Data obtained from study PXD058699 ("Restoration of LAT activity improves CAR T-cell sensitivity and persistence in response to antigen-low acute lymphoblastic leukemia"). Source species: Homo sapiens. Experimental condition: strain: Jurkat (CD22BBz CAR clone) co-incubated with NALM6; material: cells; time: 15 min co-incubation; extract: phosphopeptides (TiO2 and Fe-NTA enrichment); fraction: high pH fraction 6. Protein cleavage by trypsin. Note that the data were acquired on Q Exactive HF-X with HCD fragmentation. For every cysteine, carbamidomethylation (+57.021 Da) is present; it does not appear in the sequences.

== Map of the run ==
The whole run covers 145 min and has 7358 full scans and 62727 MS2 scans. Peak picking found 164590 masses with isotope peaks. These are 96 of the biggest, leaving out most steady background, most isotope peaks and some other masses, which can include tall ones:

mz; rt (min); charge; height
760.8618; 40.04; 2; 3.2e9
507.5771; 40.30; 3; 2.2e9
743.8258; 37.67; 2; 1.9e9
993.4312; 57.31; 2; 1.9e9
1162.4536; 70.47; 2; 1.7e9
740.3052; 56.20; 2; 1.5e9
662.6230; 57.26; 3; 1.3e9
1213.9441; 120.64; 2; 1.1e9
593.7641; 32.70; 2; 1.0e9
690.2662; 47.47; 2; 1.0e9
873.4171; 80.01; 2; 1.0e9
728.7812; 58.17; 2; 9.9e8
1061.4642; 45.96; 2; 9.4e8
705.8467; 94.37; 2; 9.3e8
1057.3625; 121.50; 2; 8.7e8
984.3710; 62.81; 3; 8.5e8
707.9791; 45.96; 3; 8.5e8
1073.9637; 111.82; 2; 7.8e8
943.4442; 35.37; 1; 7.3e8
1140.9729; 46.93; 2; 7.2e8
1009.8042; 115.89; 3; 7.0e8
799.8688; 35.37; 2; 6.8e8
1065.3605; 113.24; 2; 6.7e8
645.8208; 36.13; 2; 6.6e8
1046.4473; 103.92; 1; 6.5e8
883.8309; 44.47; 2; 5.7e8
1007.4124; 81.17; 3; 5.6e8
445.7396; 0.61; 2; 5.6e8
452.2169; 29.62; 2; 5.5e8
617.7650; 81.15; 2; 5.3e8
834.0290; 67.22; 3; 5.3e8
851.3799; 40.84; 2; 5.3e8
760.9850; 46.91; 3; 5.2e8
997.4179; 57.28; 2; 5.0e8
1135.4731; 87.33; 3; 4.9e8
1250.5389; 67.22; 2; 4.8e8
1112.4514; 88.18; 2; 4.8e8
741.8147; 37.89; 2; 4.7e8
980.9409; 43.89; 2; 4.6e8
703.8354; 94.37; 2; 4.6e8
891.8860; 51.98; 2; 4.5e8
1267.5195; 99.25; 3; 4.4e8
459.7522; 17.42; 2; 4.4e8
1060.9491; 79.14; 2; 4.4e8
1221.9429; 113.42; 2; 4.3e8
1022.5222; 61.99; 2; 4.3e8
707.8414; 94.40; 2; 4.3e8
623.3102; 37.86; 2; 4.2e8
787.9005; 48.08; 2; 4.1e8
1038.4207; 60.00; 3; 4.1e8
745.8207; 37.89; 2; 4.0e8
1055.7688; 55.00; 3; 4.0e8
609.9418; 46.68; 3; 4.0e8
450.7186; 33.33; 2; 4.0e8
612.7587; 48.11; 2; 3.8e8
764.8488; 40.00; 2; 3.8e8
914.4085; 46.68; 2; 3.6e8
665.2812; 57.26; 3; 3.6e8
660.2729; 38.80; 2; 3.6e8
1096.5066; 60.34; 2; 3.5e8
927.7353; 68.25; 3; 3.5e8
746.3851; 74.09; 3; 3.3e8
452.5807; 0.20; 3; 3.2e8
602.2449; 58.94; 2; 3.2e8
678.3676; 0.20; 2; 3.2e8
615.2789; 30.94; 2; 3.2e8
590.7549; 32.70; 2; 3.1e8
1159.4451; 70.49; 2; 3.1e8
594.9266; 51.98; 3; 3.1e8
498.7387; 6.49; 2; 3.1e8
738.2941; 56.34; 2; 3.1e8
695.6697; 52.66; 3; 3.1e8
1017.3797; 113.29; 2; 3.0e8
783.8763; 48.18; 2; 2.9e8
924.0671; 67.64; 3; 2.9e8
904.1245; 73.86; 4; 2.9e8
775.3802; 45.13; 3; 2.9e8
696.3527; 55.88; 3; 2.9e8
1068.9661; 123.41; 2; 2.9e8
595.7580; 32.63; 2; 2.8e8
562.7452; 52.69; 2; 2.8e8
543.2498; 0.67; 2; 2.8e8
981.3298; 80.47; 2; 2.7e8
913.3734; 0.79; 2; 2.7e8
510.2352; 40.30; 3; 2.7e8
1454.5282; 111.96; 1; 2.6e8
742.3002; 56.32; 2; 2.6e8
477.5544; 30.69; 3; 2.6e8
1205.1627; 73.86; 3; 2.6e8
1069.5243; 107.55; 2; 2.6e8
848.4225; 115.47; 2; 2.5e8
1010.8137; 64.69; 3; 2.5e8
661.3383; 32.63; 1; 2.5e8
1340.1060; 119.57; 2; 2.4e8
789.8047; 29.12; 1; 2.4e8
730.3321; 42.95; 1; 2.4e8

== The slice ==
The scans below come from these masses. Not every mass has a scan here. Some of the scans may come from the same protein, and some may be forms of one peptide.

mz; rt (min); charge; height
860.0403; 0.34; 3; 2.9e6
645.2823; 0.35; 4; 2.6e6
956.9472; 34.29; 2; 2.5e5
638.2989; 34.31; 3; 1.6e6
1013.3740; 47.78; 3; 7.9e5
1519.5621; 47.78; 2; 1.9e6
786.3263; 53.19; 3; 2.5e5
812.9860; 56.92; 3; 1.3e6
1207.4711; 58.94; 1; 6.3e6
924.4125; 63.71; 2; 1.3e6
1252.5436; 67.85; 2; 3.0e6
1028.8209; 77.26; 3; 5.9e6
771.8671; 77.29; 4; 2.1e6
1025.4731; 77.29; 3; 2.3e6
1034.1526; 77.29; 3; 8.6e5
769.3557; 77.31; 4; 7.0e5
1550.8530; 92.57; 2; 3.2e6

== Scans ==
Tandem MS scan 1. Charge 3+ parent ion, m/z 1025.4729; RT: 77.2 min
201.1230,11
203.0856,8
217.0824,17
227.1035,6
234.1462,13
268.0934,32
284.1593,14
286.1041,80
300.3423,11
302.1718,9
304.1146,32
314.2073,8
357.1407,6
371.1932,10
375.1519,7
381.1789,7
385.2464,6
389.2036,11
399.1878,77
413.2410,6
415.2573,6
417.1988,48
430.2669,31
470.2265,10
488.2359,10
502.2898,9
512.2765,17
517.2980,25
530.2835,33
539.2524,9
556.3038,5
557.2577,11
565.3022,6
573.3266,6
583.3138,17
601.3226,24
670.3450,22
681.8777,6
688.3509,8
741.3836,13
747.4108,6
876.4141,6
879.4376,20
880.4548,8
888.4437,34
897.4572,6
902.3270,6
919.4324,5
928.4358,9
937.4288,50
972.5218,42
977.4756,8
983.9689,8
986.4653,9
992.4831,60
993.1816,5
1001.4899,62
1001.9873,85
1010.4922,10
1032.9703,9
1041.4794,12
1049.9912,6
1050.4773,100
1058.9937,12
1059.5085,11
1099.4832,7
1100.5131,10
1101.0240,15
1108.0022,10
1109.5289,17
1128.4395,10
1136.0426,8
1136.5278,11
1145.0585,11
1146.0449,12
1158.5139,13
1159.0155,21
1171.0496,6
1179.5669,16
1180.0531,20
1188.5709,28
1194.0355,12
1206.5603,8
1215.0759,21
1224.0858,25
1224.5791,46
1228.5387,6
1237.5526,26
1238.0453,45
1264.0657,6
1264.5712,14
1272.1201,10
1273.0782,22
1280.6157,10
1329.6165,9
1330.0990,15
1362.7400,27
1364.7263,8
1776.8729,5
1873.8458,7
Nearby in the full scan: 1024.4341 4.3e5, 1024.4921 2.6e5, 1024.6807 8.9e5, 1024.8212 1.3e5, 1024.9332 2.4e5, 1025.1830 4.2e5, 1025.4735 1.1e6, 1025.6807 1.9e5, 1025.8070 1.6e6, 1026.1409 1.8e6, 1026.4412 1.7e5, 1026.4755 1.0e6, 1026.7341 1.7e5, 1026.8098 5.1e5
Interpretation: DTSLLASATDPEPCSS(+79.97)PHRPQMVSPVSK
Match probability: 85%
Other candidates: DTSLLASATDPEPCS(+79.97)SPHRPQMVSPVSK (15%)
Positional isomers that this scan does not fully resolve.
Matched peaks (top candidate): 234.1462 = y2+ | 430.2669 = y4+ | 517.2980 = y5+ | 747.4108 = y7+ | 972.5218 = y9+ | 1362.7400 = y12+ | 681.8777 = y12++ | 1873.8458 = y16+ | 937.4288 = y16++ | 1050.4773 = y18++ | 1108.0022 = y19++ | 1158.5139 = y20++ | 1194.0355 = y21++ | 1237.5526 = y22++ | 1273.0782 = y23++ | 1329.6165 = y24++ | 217.0824 = b2+ | 304.1146 = b3+ | 417.1988 = b4+ | 530.2835 = b5+ | 601.3226 = b6+ | 688.3509 = b7+ | 413.2410 = y4-NH3+ | 556.3038 = y10-NH3++ | 888.4437 = y16-H3PO4++ | 928.4358 = y16-H2O++ | 1001.4899 = y18-H3PO4++ | 1041.4794 = y18-H2O++ | 1058.9937 = y19-H3PO4++ | 1099.4832 = y19-NH3++ | 1109.5289 = y20-H3PO4++ | 1145.0585 = y21-H3PO4++ | 1188.5709 = y22-H3PO4++ | 1228.5387 = y22-H2O++ | 1224.0858 = y23-H3PO4++ | 1264.0657 = y23-H2O++ | 1264.5712 = y23-NH3++ | 286.1041 = b3-H2O+ | 399.1878 = b4-H2O+ | 512.2765 = b5-H2O+ | 583.3138 = b6-H2O+ | 670.3450 = b7-H2O+ | 741.3836 = b8-H2O+ | 1280.6157 = b13-H2O+ | 389.2036 = a4+ | 502.2898 = a5+ | 573.3266 = a6+ | 201.1230 = int(SL) | 227.1035 = int(PE) | 284.1593 = int(VSP) | 302.1718 = int(TSL) | 314.2073 = int(SLL) | 371.1932 = int(SPVS) | 375.1519 = int(SATD) | 385.2464 = int(SLLA) | 415.2573 = int(TSLL) | 1001.9873 = y18-H3PO4++ iso1 | 1159.0155 = y20++ iso1 | 1224.5791 = y23-H3PO4++ iso1 | 1238.0453 = y22++ iso1

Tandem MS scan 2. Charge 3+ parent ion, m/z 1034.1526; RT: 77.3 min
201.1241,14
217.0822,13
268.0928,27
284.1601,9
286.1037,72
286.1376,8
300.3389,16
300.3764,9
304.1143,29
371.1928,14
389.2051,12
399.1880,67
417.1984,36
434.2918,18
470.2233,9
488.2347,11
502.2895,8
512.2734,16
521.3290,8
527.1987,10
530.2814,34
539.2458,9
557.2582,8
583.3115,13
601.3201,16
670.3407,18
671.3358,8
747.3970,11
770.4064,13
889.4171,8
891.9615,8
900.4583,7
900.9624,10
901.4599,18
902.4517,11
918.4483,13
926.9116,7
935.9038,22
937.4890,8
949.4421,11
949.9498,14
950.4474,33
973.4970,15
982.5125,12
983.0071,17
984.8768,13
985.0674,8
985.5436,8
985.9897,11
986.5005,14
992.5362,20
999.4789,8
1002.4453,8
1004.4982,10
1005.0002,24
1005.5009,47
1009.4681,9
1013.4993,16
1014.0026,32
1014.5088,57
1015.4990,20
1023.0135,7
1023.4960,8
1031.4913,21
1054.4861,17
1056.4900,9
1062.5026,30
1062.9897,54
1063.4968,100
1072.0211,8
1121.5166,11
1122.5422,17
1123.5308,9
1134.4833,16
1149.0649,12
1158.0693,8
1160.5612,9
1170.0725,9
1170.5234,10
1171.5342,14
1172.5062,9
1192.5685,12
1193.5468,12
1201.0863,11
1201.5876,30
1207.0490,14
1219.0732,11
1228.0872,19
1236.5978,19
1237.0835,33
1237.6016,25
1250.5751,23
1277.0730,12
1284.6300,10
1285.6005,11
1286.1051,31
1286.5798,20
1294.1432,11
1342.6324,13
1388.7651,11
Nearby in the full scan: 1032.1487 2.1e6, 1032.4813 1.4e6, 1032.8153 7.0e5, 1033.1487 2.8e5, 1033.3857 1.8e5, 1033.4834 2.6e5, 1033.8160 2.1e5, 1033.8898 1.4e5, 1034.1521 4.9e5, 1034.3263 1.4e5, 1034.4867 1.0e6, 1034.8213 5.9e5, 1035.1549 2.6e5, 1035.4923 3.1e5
Compared with scan 1, the neutral mass is about 26.04 Da heavier. The peaks in common include scan 1's b2+, b3+, b4+, b5+ and b6+. Shifted by that mass, divided by the ion's charge: that scan's y12+ to 1388.7651, y16++ to 950.4474, y18++ to 1063.4968, y20++ to 1171.5342, y21++ to 1207.0490.
Interpretation: DTSLLASATDPEPCSS(+79.97)PHR(+6.02)PQM(+15.99)VSPVSK(+4.03)
Match probability: 85%
Other candidates: DTSLLASATDPEPCS(+79.97)SPHR(+6.02)PQM(+15.99)VSPVSK(+4.03) (15%)
Positional isomers that this scan does not fully resolve.
Matched peaks (top candidate): 434.2918 = y4+ | 521.3290 = y5+ | 992.5362 = y9+ | 1388.7651 = y12+ | 950.4474 = y16++ | 1063.4968 = y18++ | 1171.5342 = y20++ | 1207.0490 = y21++ | 1250.5751 = y22++ | 1342.6324 = y24++ | 217.0822 = b2+ | 304.1143 = b3+ | 417.1984 = b4+ | 530.2814 = b5+ | 601.3201 = b6+ | 901.4599 = y16-H3PO4++ | 918.4483 = y16-CH4SO++ | 1014.5088 = y18-H3PO4++ | 1031.4913 = y18-CH4SO++ | 1072.0211 = y19-H3PO4++ | 1122.5422 = y20-H3PO4++ | 1158.0693 = y21-H3PO4++ | 1201.5876 = y22-H3PO4++ | 1237.0835 = y23-H3PO4++ | 1277.0730 = y23-H2O++ | 286.1037 = b3-H2O+ | 399.1880 = b4-H2O+ | 512.2734 = b5-H2O+ | 583.3115 = b6-H2O+ | 670.3407 = b7-H2O+ | 389.2051 = a4+ | 502.2895 = a5+ | 201.1241 = int(SL) | 284.1601 = int(VSP) | 371.1928 = int(SPVS)

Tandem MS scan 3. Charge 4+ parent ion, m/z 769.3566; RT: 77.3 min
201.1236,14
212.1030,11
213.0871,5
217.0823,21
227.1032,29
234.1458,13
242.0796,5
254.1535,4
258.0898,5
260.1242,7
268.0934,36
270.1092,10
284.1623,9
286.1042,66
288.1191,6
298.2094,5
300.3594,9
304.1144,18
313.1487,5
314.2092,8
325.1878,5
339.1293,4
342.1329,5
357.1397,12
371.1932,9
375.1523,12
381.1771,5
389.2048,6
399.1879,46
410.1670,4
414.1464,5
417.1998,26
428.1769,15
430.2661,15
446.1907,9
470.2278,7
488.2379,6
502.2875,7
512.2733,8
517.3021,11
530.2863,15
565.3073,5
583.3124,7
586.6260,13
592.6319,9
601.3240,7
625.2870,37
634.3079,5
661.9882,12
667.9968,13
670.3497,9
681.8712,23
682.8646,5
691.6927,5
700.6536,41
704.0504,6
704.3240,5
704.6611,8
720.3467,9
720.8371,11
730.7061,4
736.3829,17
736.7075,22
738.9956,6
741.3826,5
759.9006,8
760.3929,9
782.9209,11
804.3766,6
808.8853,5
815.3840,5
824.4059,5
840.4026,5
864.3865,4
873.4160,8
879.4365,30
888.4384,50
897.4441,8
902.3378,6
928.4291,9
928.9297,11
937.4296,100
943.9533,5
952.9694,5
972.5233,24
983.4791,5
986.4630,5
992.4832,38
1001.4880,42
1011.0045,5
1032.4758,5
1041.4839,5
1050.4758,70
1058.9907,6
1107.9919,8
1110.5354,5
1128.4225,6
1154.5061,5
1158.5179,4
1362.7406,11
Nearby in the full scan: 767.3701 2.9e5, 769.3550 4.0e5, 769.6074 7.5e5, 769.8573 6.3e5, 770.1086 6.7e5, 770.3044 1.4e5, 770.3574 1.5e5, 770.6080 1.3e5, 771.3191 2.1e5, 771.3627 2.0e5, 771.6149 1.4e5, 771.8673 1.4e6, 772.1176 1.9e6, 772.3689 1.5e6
The same neutral mass as scan 1, in a different charge state and at about the same time. Recurring here: scan 1's y5+, y9+, y12+, y12++, y16++, y18++, y19++ and y20++.
Interpretation: DTSLLASATDPEPCSS(+79.97)PHRPQMVSPVSK
Match probability: 65%
Other candidates: DTSLLASATDPEPCS(+79.97)SPHRPQMVSPVSK (30%)
Positional isomers that this scan does not fully resolve.
Matched peaks (top candidate): 234.1458 = y2+ | 430.2661 = y4+ | 517.3021 = y5+ | 972.5233 = y9+ | 1362.7406 = y12+ | 681.8712 = y12++ | 808.8853 = y14++ | 937.4296 = y16++ | 625.2870 = y16+++ | 1050.4758 = y18++ | 700.6536 = y18+++ | 1107.9919 = y19++ | 738.9956 = y19+++ | 1158.5179 = y20++ | 217.0823 = b2+ | 304.1144 = b3+ | 417.1998 = b4+ | 530.2863 = b5+ | 601.3240 = b6+ | 759.9006 = y14-H3PO4++ | 888.4384 = y16-H3PO4++ | 928.4291 = y16-H2O++ | 952.9694 = y17-H3PO4++ | 1001.4880 = y18-H3PO4++ | 1041.4839 = y18-H2O++ | 1058.9907 = y19-H3PO4++ | 286.1042 = b3-H2O+ | 399.1879 = b4-H2O+ | 512.2733 = b5-H2O+ | 583.3124 = b6-H2O+ | 670.3497 = b7-H2O+ | 741.3826 = b8-H2O+ | 389.2048 = a4+ | 502.2875 = a5+ | 201.1236 = int(SL) | 213.0871 = int(DP) | 227.1032 = int(PE) | 258.0898 = int(PC) | 260.1242 = int(SAT) | 270.1092 = int(ATD-H2O) | 284.1623 = int(VSP) | 288.1191 = int(ATD) | 314.2092 = int(SLL) | 342.1329 = int(DPE) | 371.1932 = int(SPVS) | 375.1523 = int(SATD) | 928.9297 = y16-H2O++ iso1

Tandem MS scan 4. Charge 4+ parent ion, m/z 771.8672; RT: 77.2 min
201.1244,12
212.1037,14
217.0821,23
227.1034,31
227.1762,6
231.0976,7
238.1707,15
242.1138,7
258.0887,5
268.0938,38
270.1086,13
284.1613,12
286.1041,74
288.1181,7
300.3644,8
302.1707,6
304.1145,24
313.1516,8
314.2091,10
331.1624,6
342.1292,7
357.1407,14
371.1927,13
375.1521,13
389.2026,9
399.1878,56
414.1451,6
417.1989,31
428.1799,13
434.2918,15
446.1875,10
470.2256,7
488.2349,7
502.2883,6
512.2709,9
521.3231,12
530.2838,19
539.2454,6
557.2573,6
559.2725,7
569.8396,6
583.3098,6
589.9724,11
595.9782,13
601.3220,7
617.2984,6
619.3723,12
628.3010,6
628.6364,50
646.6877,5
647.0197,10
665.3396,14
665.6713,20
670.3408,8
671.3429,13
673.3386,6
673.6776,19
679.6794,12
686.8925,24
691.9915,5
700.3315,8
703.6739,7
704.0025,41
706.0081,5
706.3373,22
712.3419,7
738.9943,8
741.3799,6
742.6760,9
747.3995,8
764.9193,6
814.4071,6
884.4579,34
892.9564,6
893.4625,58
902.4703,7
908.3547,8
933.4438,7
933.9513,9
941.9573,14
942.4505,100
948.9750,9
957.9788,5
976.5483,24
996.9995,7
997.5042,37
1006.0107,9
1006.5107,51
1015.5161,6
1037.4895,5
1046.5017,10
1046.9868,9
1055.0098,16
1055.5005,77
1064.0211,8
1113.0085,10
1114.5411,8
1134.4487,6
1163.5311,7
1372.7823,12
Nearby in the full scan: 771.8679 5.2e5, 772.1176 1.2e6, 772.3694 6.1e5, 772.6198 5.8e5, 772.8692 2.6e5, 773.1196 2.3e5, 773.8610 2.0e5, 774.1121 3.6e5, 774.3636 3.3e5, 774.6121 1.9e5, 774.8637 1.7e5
Against scan 2, this peptide measures about 16.00 Da lighter. Recurring here: scan 2's b2+, b3+, b4+, b5+, b6+, y4+ and y5+. Moved by the same mass, divided by the ion's charge: that scan's y9+ to 976.5483, y12+ to 1372.7823, y16++ to 942.4505, y18++ to 1055.5005, y20++ to 1163.5311.
Interpretation: DTSLLASATDPEPCSS(+79.97)PHR(+6.02)PQMVSPVSK(+4.03)
Match probability: 70%
Other candidates: DTSLLASATDPEPCS(+79.97)SPHR(+6.02)PQMVSPVSK(+4.03) (30%)
Positional isomers that this scan does not fully resolve.
Matched peaks (top candidate): 238.1707 = y2+ | 434.2918 = y4+ | 521.3231 = y5+ | 976.5483 = y9+ | 569.8396 = y10++ | 1372.7823 = y12+ | 686.8925 = y12++ | 942.4505 = y16++ | 628.6364 = y16+++ | 1055.5005 = y18++ | 704.0025 = y18+++ | 1113.0085 = y19++ | 1163.5311 = y20++ | 217.0821 = b2+ | 304.1145 = b3+ | 417.1989 = b4+ | 530.2838 = b5+ | 601.3220 = b6+ | 764.9193 = y14-H3PO4++ | 893.4625 = y16-H3PO4++ | 933.4438 = y16-H2O++ | 957.9788 = y17-H3PO4++ | 1006.5107 = y18-H3PO4++ | 1046.5017 = y18-H2O++ | 1046.9868 = y18-NH3++ | 1064.0211 = y19-H3PO4++ | 1114.5411 = y20-H3PO4++ | 286.1041 = b3-H2O+ | 399.1878 = b4-H2O+ | 512.2709 = b5-H2O+ | 583.3098 = b6-H2O+ | 670.3408 = b7-H2O+ | 741.3799 = b8-H2O+ | 389.2026 = a4+ | 502.2883 = a5+ | 201.1244 = int(SL) | 227.1034 = int(PE) | 227.1762 = int(LL) | 258.0887 = int(PC) | 270.1086 = int(ATD-H2O) | 284.1613 = int(VSP) | 288.1181 = int(ATD) | 302.1707 = int(TSL) | 314.2091 = int(SLL) | 331.1624 = int(ASAT) | 342.1292 = int(DPE) | 371.1927 = int(SPVS) | 375.1521 = int(SATD) | 933.9513 = y16-H2O++ iso1

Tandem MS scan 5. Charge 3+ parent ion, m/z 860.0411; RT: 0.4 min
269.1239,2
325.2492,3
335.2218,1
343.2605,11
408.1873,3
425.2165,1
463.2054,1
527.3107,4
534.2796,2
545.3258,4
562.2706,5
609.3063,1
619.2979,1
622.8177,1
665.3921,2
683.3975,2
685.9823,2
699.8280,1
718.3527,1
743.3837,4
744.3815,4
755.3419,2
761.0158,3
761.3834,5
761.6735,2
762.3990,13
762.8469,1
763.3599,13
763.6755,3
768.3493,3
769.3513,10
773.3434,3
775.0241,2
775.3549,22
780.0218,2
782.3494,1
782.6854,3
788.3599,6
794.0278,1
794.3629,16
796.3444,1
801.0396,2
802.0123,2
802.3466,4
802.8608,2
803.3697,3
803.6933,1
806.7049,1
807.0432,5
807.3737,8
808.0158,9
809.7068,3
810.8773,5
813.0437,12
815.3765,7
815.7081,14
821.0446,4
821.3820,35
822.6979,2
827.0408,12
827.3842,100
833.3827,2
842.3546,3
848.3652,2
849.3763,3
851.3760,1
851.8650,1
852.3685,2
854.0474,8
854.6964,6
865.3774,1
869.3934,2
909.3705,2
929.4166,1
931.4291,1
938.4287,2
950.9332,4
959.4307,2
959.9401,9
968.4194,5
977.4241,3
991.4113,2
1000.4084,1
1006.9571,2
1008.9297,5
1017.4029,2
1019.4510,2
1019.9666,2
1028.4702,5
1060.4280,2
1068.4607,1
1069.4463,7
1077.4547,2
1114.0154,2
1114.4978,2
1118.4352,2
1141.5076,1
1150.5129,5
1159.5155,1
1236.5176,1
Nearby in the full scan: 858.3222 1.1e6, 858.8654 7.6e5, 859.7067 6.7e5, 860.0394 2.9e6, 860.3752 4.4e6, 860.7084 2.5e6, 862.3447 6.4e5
Interpretation: VGPGNHGTEGSGGER(+6.02)HS(+79.97)DTDSDR(+6.02)R(+6.02)
Match probability: 85%
Other candidates: VGPGNHGTEGS(+79.97)GGER(+6.02)HSDTDSDR(+6.02)R(+6.02) (5%)
Positional isomers that this scan does not fully resolve.
Matched peaks (top candidate): 343.2605 = y2+ | 545.3258 = y4+ | 761.3834 = y6+ | 865.3774 = y15++ | 1008.9297 = y18++ | 1077.4547 = y19++ | 808.0158 = y22+++ | 425.2165 = b5+ | 562.2706 = b6+ | 619.2979 = b7+ | 849.3763 = b9+ | 1236.5176 = b14+ | 699.8280 = b15++ | 768.3493 = b16++ | 851.8650 = b17++ | 909.3705 = b18++ | 1017.4029 = b20++ | 1118.4352 = b22++ | 325.2492 = y2-H2O+ | 527.3107 = y4-H2O+ | 743.3837 = y6-H2O+ | 744.3815 = y6-NH3+ | 622.8177 = y10-H3PO4++ | 931.4291 = y17-H3PO4++ | 959.9401 = y18-H3PO4++ | 1000.4084 = y18-NH3++ | 1028.4702 = y19-H3PO4++ | 1068.4607 = y19-H2O++ | 1114.0154 = y21-H3PO4++ | 408.1873 = b5-NH3+ | 802.8608 = b17-H3PO4++ | 968.4194 = b20-H3PO4++ | 1069.4463 = b22-H3PO4++ | 1150.5129 = b23-H3PO4++ | 534.2796 = a6+ | 827.3842 = parent-H3PO4+++ | 854.0474 = parent-H2O+++ | 269.1239 = int(PGN) | 463.2054 = int(PGNHG) | 803.3697 = b17-H3PO4++ iso1 | 852.3685 = b17++ iso1

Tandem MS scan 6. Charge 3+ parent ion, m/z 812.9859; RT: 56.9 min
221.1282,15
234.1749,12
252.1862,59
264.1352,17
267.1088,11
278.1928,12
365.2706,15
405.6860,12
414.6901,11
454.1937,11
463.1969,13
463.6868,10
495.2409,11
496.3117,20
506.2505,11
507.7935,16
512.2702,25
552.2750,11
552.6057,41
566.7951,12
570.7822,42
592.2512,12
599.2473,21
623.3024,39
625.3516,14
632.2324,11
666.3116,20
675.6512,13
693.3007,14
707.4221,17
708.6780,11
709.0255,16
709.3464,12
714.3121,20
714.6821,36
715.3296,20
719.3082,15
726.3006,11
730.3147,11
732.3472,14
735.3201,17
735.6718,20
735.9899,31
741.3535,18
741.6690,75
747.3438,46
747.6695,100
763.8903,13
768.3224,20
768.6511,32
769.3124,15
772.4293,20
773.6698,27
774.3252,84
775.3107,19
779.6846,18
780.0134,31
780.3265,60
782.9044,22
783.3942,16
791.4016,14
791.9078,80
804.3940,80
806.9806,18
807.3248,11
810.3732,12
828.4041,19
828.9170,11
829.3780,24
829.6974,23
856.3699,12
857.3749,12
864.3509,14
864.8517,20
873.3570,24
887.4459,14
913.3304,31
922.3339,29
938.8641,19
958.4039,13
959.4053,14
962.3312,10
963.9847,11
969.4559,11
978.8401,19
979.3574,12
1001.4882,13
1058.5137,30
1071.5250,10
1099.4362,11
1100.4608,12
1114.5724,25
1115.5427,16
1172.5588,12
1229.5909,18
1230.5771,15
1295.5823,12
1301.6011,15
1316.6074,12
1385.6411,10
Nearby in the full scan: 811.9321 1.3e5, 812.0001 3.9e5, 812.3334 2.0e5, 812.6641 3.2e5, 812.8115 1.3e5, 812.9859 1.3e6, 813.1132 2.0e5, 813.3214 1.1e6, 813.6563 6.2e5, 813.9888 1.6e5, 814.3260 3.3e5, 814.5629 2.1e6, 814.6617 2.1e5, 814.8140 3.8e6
Interpretation: EDDR(+6.02)S(+79.97)QHS(+79.97)SGNGNDFEMITK(+4.03)
Match probability: 90%
Other candidates: EDDR(+6.02)S(+79.97)QHSS(+79.97)GNGNDFEMITK(+4.03) (5%)
Positional isomers that this scan does not fully resolve.
Matched peaks (top candidate): 252.1862 = y2+ | 365.2706 = y3+ | 496.3117 = y4+ | 625.3516 = y5+ | 772.4293 = y6+ | 887.4459 = y7+ | 1001.4882 = y8+ | 1058.5137 = y9+ | 1172.5588 = y10+ | 1229.5909 = y11+ | 1316.6074 = y12+ | 234.1749 = y2-H2O+ | 1385.6411 = y13-H3PO4+ | 719.3082 = b6-H3PO4+ | 856.3699 = b7-H3PO4+ | 922.3339 = b16-H3PO4++ | 962.3312 = b16-H2O++ | 780.3265 = parent-H3PO4+++ | 806.9806 = parent-H2O+++ | 807.3248 = parent-NH3+++ | 857.3749 = b7-H3PO4+ iso1

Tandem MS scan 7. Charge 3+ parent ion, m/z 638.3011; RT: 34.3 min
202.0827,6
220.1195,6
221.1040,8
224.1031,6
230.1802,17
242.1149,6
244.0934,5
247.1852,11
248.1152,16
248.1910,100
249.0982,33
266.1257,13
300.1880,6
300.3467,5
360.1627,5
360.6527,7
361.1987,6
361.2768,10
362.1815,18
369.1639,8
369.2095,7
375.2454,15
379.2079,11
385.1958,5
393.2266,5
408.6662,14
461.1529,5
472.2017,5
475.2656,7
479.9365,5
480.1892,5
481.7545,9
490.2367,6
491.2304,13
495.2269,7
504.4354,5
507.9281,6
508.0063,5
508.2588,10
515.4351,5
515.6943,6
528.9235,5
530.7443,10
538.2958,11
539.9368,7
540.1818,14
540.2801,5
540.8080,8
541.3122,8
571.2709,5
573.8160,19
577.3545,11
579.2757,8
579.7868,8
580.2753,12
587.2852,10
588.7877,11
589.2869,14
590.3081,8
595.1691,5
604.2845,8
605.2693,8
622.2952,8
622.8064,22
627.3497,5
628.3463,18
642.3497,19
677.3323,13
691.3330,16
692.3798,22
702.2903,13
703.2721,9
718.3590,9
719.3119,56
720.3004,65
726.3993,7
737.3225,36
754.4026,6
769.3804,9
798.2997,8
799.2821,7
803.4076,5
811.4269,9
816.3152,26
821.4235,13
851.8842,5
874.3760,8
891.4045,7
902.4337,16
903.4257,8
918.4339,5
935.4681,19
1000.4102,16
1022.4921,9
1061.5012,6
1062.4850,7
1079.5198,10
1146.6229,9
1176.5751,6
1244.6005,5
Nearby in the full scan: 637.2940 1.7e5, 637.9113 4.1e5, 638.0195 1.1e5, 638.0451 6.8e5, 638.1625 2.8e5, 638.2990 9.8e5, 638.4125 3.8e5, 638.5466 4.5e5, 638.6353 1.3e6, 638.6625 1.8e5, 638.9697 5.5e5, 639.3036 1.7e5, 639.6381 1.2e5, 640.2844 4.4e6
Interpretation: QHLENDPGSNEDTDIPK(+4.03)
Match probability: 99%
Matched peaks: 248.1910 = y2+ | 361.2768 = y3+ | 577.3545 = y5+ | 692.3798 = y6+ | 821.4235 = y7+ | 935.4681 = y8+ | 1022.4921 = y9+ | 1079.5198 = y10+ | 1176.5751 = y11+ | 588.7877 = y11++ | 266.1257 = b2+ | 379.2079 = b3+ | 508.2588 = b4+ | 622.2952 = b5+ | 737.3225 = b6+ | 369.1639 = b6++ | 891.4045 = b8+ | 230.1802 = y2-H2O+ | 803.4076 = y7-H2O+ | 918.4339 = y8-NH3+ | 1061.5012 = y10-H2O+ | 1062.4850 = y10-NH3+ | 579.7868 = y11-H2O++ | 580.2753 = y11-NH3++ | 248.1152 = b2-H2O+ | 249.0982 = b2-NH3+ | 361.1987 = b3-H2O+ | 362.1815 = b3-NH3+ | 490.2367 = b4-H2O+ | 491.2304 = b4-NH3+ | 604.2845 = b5-H2O+ | 605.2693 = b5-NH3+ | 719.3119 = b6-H2O+ | 720.3004 = b6-NH3+ | 360.1627 = b6-H2O++ | 360.6527 = b6-NH3++ | 874.3760 = b8-NH3+ | 202.0827 = int(SN) | 224.1031 = int(PGS-H2O) | 242.1149 = int(PGS) | 244.0934 = int(EN) | 461.1529 = int(EDTD) | 589.2869 = y11++ iso1

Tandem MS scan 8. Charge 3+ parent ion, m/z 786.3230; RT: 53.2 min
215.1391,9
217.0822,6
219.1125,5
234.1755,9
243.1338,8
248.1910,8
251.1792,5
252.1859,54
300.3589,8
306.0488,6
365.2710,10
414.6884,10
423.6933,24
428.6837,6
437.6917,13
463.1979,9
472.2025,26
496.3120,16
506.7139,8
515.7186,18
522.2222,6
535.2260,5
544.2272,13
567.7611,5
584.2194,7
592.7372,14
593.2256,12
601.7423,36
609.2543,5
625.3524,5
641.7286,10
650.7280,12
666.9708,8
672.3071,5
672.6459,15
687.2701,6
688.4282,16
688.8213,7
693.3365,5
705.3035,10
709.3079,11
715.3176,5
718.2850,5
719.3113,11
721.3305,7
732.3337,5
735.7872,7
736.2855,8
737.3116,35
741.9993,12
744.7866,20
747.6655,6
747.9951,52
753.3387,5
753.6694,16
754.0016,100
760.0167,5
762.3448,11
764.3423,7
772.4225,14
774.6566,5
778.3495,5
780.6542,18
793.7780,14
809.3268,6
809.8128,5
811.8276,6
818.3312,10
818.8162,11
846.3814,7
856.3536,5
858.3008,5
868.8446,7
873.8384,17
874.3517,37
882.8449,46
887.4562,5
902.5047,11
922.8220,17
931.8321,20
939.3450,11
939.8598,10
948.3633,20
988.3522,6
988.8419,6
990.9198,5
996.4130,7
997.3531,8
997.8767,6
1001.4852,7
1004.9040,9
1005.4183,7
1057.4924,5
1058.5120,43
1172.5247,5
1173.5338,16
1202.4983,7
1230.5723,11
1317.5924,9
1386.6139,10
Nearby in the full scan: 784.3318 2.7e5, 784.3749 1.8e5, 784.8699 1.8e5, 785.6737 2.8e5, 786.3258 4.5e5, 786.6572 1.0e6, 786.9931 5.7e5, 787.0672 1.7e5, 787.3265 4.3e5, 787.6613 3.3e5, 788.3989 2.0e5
Compared with scan 6, this peptide measures about 79.99 Da lighter. Shared peaks include scan 6's y2+, y3+, y4+, y5+, y6+, y7+, y8+ and y9+.
Interpretation: EDDR(+6.02)SQHS(+79.97)SGNGNDFEMITK(+4.03)
Match probability: 85%
Matched peaks: 252.1859 = y2+ | 365.2710 = y3+ | 496.3120 = y4+ | 625.3524 = y5+ | 772.4225 = y6+ | 887.4562 = y7+ | 1001.4852 = y8+ | 1058.5120 = y9+ | 522.2222 = b4+ | 609.2543 = b5+ | 737.3116 = b6+ | 437.6917 = b7++ | 593.2256 = b10++ | 234.1755 = y2-H2O+ | 990.9198 = y17-NH3++ | 719.3113 = b6-H2O+ | 856.3536 = b7-H2O+ | 428.6837 = b7-H2O++ | 472.2025 = b8-H3PO4++ | 515.7186 = b9-H3PO4++ | 544.2272 = b10-H3PO4++ | 584.2194 = b10-H2O++ | 641.7286 = b11-NH3++ | 858.3008 = b15-NH3++ | 922.8220 = b16-NH3++ | 988.3522 = b17-NH3++ | 217.0822 = a2+ | 753.6694 = parent-H3PO4+++ | 780.6542 = parent-NH3+++

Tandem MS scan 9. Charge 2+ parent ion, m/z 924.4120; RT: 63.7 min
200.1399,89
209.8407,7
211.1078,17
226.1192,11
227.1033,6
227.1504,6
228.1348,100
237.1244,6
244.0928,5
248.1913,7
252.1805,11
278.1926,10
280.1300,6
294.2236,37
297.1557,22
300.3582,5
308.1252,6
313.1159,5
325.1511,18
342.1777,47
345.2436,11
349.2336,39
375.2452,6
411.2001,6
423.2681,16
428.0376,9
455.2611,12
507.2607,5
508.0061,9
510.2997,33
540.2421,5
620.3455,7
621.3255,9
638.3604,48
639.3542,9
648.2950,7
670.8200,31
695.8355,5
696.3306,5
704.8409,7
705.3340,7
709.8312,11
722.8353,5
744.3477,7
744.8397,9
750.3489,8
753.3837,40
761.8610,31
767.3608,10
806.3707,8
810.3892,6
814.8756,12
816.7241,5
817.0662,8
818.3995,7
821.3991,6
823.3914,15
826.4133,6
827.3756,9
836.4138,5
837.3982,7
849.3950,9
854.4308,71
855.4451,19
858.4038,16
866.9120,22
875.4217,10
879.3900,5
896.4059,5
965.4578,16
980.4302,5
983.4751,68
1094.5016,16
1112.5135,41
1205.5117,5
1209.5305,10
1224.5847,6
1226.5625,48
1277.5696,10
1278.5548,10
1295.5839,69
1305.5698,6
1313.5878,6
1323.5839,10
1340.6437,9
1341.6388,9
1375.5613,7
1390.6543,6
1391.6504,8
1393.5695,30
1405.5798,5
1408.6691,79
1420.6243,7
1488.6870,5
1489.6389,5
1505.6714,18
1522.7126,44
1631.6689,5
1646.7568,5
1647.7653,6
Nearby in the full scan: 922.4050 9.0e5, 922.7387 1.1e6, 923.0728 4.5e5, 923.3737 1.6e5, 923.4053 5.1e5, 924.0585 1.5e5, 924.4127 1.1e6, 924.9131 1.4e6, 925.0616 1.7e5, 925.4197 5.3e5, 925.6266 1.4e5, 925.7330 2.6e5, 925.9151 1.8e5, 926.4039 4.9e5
Interpretation: NLNLS(+79.97)NEETDQSEIR(+6.02)
Match probability: 99%
Matched peaks: 294.2236 = y2+ | 423.2681 = y3+ | 510.2997 = y4+ | 638.3604 = y5+ | 753.3837 = y6+ | 854.4308 = y7+ | 983.4751 = y8+ | 1112.5135 = y9+ | 1226.5625 = y10+ | 1393.5695 = y11+ | 228.1348 = b2+ | 342.1777 = b3+ | 455.2611 = b4+ | 620.3455 = y5-H2O+ | 621.3255 = y5-NH3+ | 836.4138 = y7-H2O+ | 837.3982 = y7-NH3+ | 965.4578 = y8-H2O+ | 1094.5016 = y9-H2O+ | 1209.5305 = y10-NH3+ | 1295.5839 = y11-H3PO4+ | 1375.5613 = y11-H2O+ | 648.2950 = y11-H3PO4++ | 1408.6691 = y12-H3PO4+ | 704.8409 = y12-H3PO4++ | 1522.7126 = y13-H3PO4+ | 761.8610 = y13-H3PO4++ | 818.3995 = y14-H3PO4++ | 211.1078 = b2-NH3+ | 325.1511 = b3-NH3+ | 767.3608 = b7-H3PO4+ | 896.4059 = b8-H3PO4+ | 200.1399 = a2+ | 875.4217 = parent-H3PO4++ | 244.0928 = int(NE)

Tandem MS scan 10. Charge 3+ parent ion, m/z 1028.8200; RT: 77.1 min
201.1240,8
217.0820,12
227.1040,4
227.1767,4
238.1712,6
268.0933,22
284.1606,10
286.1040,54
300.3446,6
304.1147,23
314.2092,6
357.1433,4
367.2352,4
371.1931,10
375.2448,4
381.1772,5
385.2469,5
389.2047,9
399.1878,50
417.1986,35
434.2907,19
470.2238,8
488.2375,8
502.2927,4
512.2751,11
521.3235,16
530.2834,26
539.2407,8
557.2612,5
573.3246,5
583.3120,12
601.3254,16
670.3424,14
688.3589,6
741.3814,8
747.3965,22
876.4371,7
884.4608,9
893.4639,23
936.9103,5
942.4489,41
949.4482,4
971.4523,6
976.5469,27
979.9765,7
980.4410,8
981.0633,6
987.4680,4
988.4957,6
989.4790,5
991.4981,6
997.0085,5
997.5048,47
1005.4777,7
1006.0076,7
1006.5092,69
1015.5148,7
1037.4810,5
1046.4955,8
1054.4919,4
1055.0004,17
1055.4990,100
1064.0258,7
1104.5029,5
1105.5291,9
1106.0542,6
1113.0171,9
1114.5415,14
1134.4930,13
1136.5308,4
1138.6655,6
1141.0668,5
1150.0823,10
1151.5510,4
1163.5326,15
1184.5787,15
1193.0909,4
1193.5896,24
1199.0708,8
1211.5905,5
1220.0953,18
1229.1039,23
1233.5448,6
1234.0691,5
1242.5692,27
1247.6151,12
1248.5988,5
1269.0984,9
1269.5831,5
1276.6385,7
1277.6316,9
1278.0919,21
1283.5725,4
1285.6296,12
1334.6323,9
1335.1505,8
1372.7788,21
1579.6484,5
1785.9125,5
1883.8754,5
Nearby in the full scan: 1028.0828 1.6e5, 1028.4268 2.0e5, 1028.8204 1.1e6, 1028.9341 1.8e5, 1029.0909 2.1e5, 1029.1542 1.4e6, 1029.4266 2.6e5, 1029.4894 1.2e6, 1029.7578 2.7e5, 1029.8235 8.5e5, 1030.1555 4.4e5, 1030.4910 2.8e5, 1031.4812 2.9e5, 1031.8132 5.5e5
Against scan 2, the neutral mass is about 16.00 Da lighter. Recurring here: scan 2's b2+, b3+, b4+, b5+, b6+, y4+ and y5+. Moved by the same mass, divided by the ion's charge: scan 2's y9+ to 976.5469, y12+ to 1372.7788, y16++ to 942.4489, y18++ to 1055.4990, y20++ to 1163.5326.
Interpretation: DTSLLASATDPEPCSS(+79.97)PHR(+6.02)PQMVSPVSK(+4.03)
Match probability: 85%
Other candidates: DTSLLASATDPEPCS(+79.97)SPHR(+6.02)PQMVSPVSK(+4.03) (10%)
Positional isomers that this scan does not fully resolve.
Matched peaks (top candidate): 238.1712 = y2+ | 434.2907 = y4+ | 521.3235 = y5+ | 976.5469 = y9+ | 1138.6655 = y10+ | 1372.7788 = y12+ | 1883.8754 = y16+ | 942.4489 = y16++ | 1055.4990 = y18++ | 1113.0171 = y19++ | 1163.5326 = y20++ | 1242.5692 = y22++ | 1278.0919 = y23++ | 1334.6323 = y24++ | 217.0820 = b2+ | 304.1147 = b3+ | 417.1986 = b4+ | 530.2834 = b5+ | 601.3254 = b6+ | 688.3589 = b7+ | 1785.9125 = y16-H3PO4+ | 893.4639 = y16-H3PO4++ | 1006.5092 = y18-H3PO4++ | 1046.4955 = y18-H2O++ | 1064.0258 = y19-H3PO4++ | 1104.5029 = y19-NH3++ | 1114.5415 = y20-H3PO4++ | 1193.5896 = y22-H3PO4++ | 1234.0691 = y22-NH3++ | 1229.1039 = y23-H3PO4++ | 1269.0984 = y23-H2O++ | 1269.5831 = y23-NH3++ | 1285.6296 = y24-H3PO4++ | 286.1040 = b3-H2O+ | 399.1878 = b4-H2O+ | 512.2751 = b5-H2O+ | 583.3120 = b6-H2O+ | 670.3424 = b7-H2O+ | 741.3814 = b8-H2O+ | 389.2047 = a4+ | 573.3246 = a6+ | 201.1240 = int(SL) | 227.1040 = int(PE) | 227.1767 = int(LL) | 284.1606 = int(VSP) | 314.2092 = int(SLL) | 371.1931 = int(SPVS) | 385.2469 = int(SLLA)

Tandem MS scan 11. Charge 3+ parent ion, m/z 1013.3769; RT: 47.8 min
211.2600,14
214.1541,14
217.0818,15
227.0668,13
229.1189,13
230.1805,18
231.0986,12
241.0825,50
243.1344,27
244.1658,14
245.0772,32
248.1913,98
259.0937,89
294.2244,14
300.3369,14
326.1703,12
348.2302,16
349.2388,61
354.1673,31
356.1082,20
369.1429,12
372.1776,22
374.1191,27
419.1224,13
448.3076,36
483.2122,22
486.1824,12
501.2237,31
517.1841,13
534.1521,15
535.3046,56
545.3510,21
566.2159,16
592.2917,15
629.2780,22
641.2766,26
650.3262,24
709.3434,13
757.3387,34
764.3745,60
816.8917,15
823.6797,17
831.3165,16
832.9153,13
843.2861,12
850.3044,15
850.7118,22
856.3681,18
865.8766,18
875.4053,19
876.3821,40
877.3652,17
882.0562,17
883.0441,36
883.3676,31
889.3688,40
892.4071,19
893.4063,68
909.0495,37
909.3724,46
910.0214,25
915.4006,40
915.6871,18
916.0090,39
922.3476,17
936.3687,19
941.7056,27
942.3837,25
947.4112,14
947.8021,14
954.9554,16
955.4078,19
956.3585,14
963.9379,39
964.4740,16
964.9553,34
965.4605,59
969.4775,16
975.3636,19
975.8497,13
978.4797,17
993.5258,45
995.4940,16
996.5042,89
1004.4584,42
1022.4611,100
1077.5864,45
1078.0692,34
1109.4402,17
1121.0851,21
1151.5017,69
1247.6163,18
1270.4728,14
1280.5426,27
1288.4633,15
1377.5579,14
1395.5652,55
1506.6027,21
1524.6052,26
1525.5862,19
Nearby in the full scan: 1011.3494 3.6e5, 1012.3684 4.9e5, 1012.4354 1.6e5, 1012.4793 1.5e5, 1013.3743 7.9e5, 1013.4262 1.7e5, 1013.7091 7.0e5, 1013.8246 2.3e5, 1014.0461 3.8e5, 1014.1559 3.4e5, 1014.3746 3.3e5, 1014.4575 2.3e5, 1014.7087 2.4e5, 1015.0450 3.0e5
Interpretation: EELEQQT(+79.97)DGDCEEDEEEENDGETPK(+4.03)
Match probability: 99%
Matched peaks: 248.1913 = y2+ | 349.2388 = y3+ | 535.3046 = y5+ | 650.3262 = y6+ | 764.3745 = y7+ | 893.4063 = y8+ | 1022.4611 = y9+ | 1151.5017 = y10+ | 1280.5426 = y11+ | 1395.5652 = y12+ | 1524.6052 = y13+ | 259.0937 = b2+ | 372.1776 = b3+ | 501.2237 = b4+ | 629.2780 = b5+ | 757.3387 = b6+ | 230.1805 = y2-H2O+ | 875.4053 = y8-H2O+ | 876.3821 = y8-NH3+ | 1004.4584 = y9-H2O+ | 1377.5579 = y12-H2O+ | 1506.6027 = y13-H2O+ | 956.3585 = y16-NH3++ | 241.0825 = b2-H2O+ | 354.1673 = b3-H2O+ | 483.2122 = b4-H2O+ | 955.4078 = b8-H3PO4+ | 231.0986 = a2+ | 217.0818 = int(ED-CO) | 227.0668 = int(ED-H2O) | 243.1344 = int(EL) | 245.0772 = int(ED) | 356.1082 = int(EED-H2O) | 374.1191 = int(EED) | 419.1224 = int(CEE) | 534.1521 = int(DCEE)

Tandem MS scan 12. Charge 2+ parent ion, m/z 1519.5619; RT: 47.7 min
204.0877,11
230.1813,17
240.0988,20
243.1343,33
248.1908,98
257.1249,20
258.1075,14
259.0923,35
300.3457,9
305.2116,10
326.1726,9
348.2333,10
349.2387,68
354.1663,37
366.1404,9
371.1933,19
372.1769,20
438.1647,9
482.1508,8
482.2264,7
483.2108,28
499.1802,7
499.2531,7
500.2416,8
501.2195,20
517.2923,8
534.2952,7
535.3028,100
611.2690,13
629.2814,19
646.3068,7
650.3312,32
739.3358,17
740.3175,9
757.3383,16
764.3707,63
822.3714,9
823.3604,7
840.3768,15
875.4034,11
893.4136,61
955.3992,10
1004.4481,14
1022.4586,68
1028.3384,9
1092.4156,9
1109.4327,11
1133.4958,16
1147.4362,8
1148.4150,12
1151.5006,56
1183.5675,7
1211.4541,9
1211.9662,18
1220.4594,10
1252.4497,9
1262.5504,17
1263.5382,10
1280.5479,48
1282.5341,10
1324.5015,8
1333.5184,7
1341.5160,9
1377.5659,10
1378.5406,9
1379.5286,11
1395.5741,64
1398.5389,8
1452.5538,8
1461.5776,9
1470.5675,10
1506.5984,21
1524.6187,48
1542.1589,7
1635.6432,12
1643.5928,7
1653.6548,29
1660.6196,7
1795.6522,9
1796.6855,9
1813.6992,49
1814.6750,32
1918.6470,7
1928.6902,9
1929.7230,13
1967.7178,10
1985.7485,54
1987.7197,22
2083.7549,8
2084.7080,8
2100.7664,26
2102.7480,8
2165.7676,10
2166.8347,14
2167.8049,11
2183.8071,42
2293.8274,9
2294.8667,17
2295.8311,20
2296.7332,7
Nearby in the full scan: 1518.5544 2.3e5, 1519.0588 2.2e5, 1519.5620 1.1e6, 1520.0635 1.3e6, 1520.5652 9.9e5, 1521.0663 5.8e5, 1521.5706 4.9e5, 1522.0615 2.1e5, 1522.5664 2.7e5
Same neutral mass as scan 11, at another charge and at about the same time. Shared peaks include that scan's y6+, y7+, y8+, y9+, y10+, y11+, y12+ and y13+.
Interpretation: EELEQQT(+79.97)DGDCEEDEEEENDGETPK(+4.03)
Match probability: 99%
Matched peaks: 248.1908 = y2+ | 349.2387 = y3+ | 535.3028 = y5+ | 650.3312 = y6+ | 764.3707 = y7+ | 893.4136 = y8+ | 1022.4586 = y9+ | 1151.5006 = y10+ | 1280.5479 = y11+ | 1395.5741 = y12+ | 1524.6187 = y13+ | 1653.6548 = y14+ | 1813.6992 = y15+ | 1985.7485 = y17+ | 2100.7664 = y18+ | 259.0923 = b2+ | 372.1769 = b3+ | 501.2195 = b4+ | 629.2814 = b5+ | 757.3383 = b6+ | 230.1813 = y2-H2O+ | 517.2923 = y5-H2O+ | 875.4034 = y8-H2O+ | 1004.4481 = y9-H2O+ | 1133.4958 = y10-H2O+ | 1377.5659 = y12-H2O+ | 1378.5406 = y12-NH3+ | 1506.5984 = y13-H2O+ | 1635.6432 = y14-H2O+ | 1967.7178 = y17-H2O+ | 2083.7549 = y18-NH3+ | 2183.8071 = y19-H3PO4+ | 1092.4156 = y19-H3PO4++ | 1220.4594 = y21-H3PO4++ | 1341.5160 = y23-H3PO4++ | 354.1663 = b3-H2O+ | 483.2108 = b4-H2O+ | 611.2690 = b5-H2O+ | 740.3175 = b6-NH3+ | 840.3768 = b7-H3PO4+ | 955.3992 = b8-H3PO4+ | 1470.5675 = parent-H3PO4++ | 240.0988 = int(EQ-H2O) | 243.1343 = int(EL) | 257.1249 = int(QQ) | 258.1075 = int(EQ) | 371.1933 = int(LEQ) | 499.2531 = int(LEQQ)

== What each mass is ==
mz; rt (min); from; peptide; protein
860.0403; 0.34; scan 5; VGPGNHGTEGSGGER(+6.02)HS(+79.97)DTDSDR(+6.02)R(+6.02) (site uncertain); SEC62
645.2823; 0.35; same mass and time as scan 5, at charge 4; VGPGNHGTEGSGGER(+6.02)HS(+79.97)DTDSDR(+6.02)R(+6.02) (site uncertain); SEC62
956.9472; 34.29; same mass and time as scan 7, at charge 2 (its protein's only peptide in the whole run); QHLENDPGSNEDTDIPK(+4.03); TXNL1 (rests on one peptide)
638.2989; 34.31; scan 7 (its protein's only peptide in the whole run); QHLENDPGSNEDTDIPK(+4.03); TXNL1 (rests on one peptide)
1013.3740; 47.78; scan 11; EELEQQT(+79.97)DGDCEEDEEEENDGETPK(+4.03); SEC62
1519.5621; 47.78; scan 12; EELEQQT(+79.97)DGDCEEDEEEENDGETPK(+4.03); SEC62
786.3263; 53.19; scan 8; EDDR(+6.02)SQHS(+79.97)SGNGNDFEMITK(+4.03); SEC62
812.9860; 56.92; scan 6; EDDR(+6.02)S(+79.97)QHS(+79.97)SGNGNDFEMITK(+4.03) (site uncertain); SEC62
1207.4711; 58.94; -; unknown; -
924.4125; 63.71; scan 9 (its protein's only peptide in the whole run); NLNLS(+79.97)NEETDQSEIR(+6.02); PALB2 (rests on one peptide)
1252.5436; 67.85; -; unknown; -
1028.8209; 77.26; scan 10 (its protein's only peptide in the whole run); DTSLLASATDPEPCSS(+79.97)PHR(+6.02)PQMVSPVSK(+4.03) (site uncertain); TMED8 (rests on one peptide)
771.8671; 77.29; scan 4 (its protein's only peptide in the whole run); DTSLLASATDPEPCSS(+79.97)PHR(+6.02)PQMVSPVSK(+4.03) (site uncertain); TMED8 (rests on one peptide)
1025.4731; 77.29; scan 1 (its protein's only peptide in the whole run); DTSLLASATDPEPCSS(+79.97)PHRPQMVSPVSK (site uncertain); TMED8 (rests on one peptide)
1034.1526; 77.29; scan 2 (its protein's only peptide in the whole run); DTSLLASATDPEPCSS(+79.97)PHR(+6.02)PQM(+15.99)VSPVSK(+4.03) (site uncertain); TMED8 (rests on one peptide)
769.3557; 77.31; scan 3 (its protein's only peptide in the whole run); DTSLLASATDPEPCSS(+79.97)PHRPQMVSPVSK (site uncertain); TMED8 (rests on one peptide)
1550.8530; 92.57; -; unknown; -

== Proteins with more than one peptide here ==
- Scans 5, 6, 8, 11 and 12: 3 peptides of Translocation protein SEC62 (SEC62, Q99442). These scans cover residues 325-393 of its 399 residues.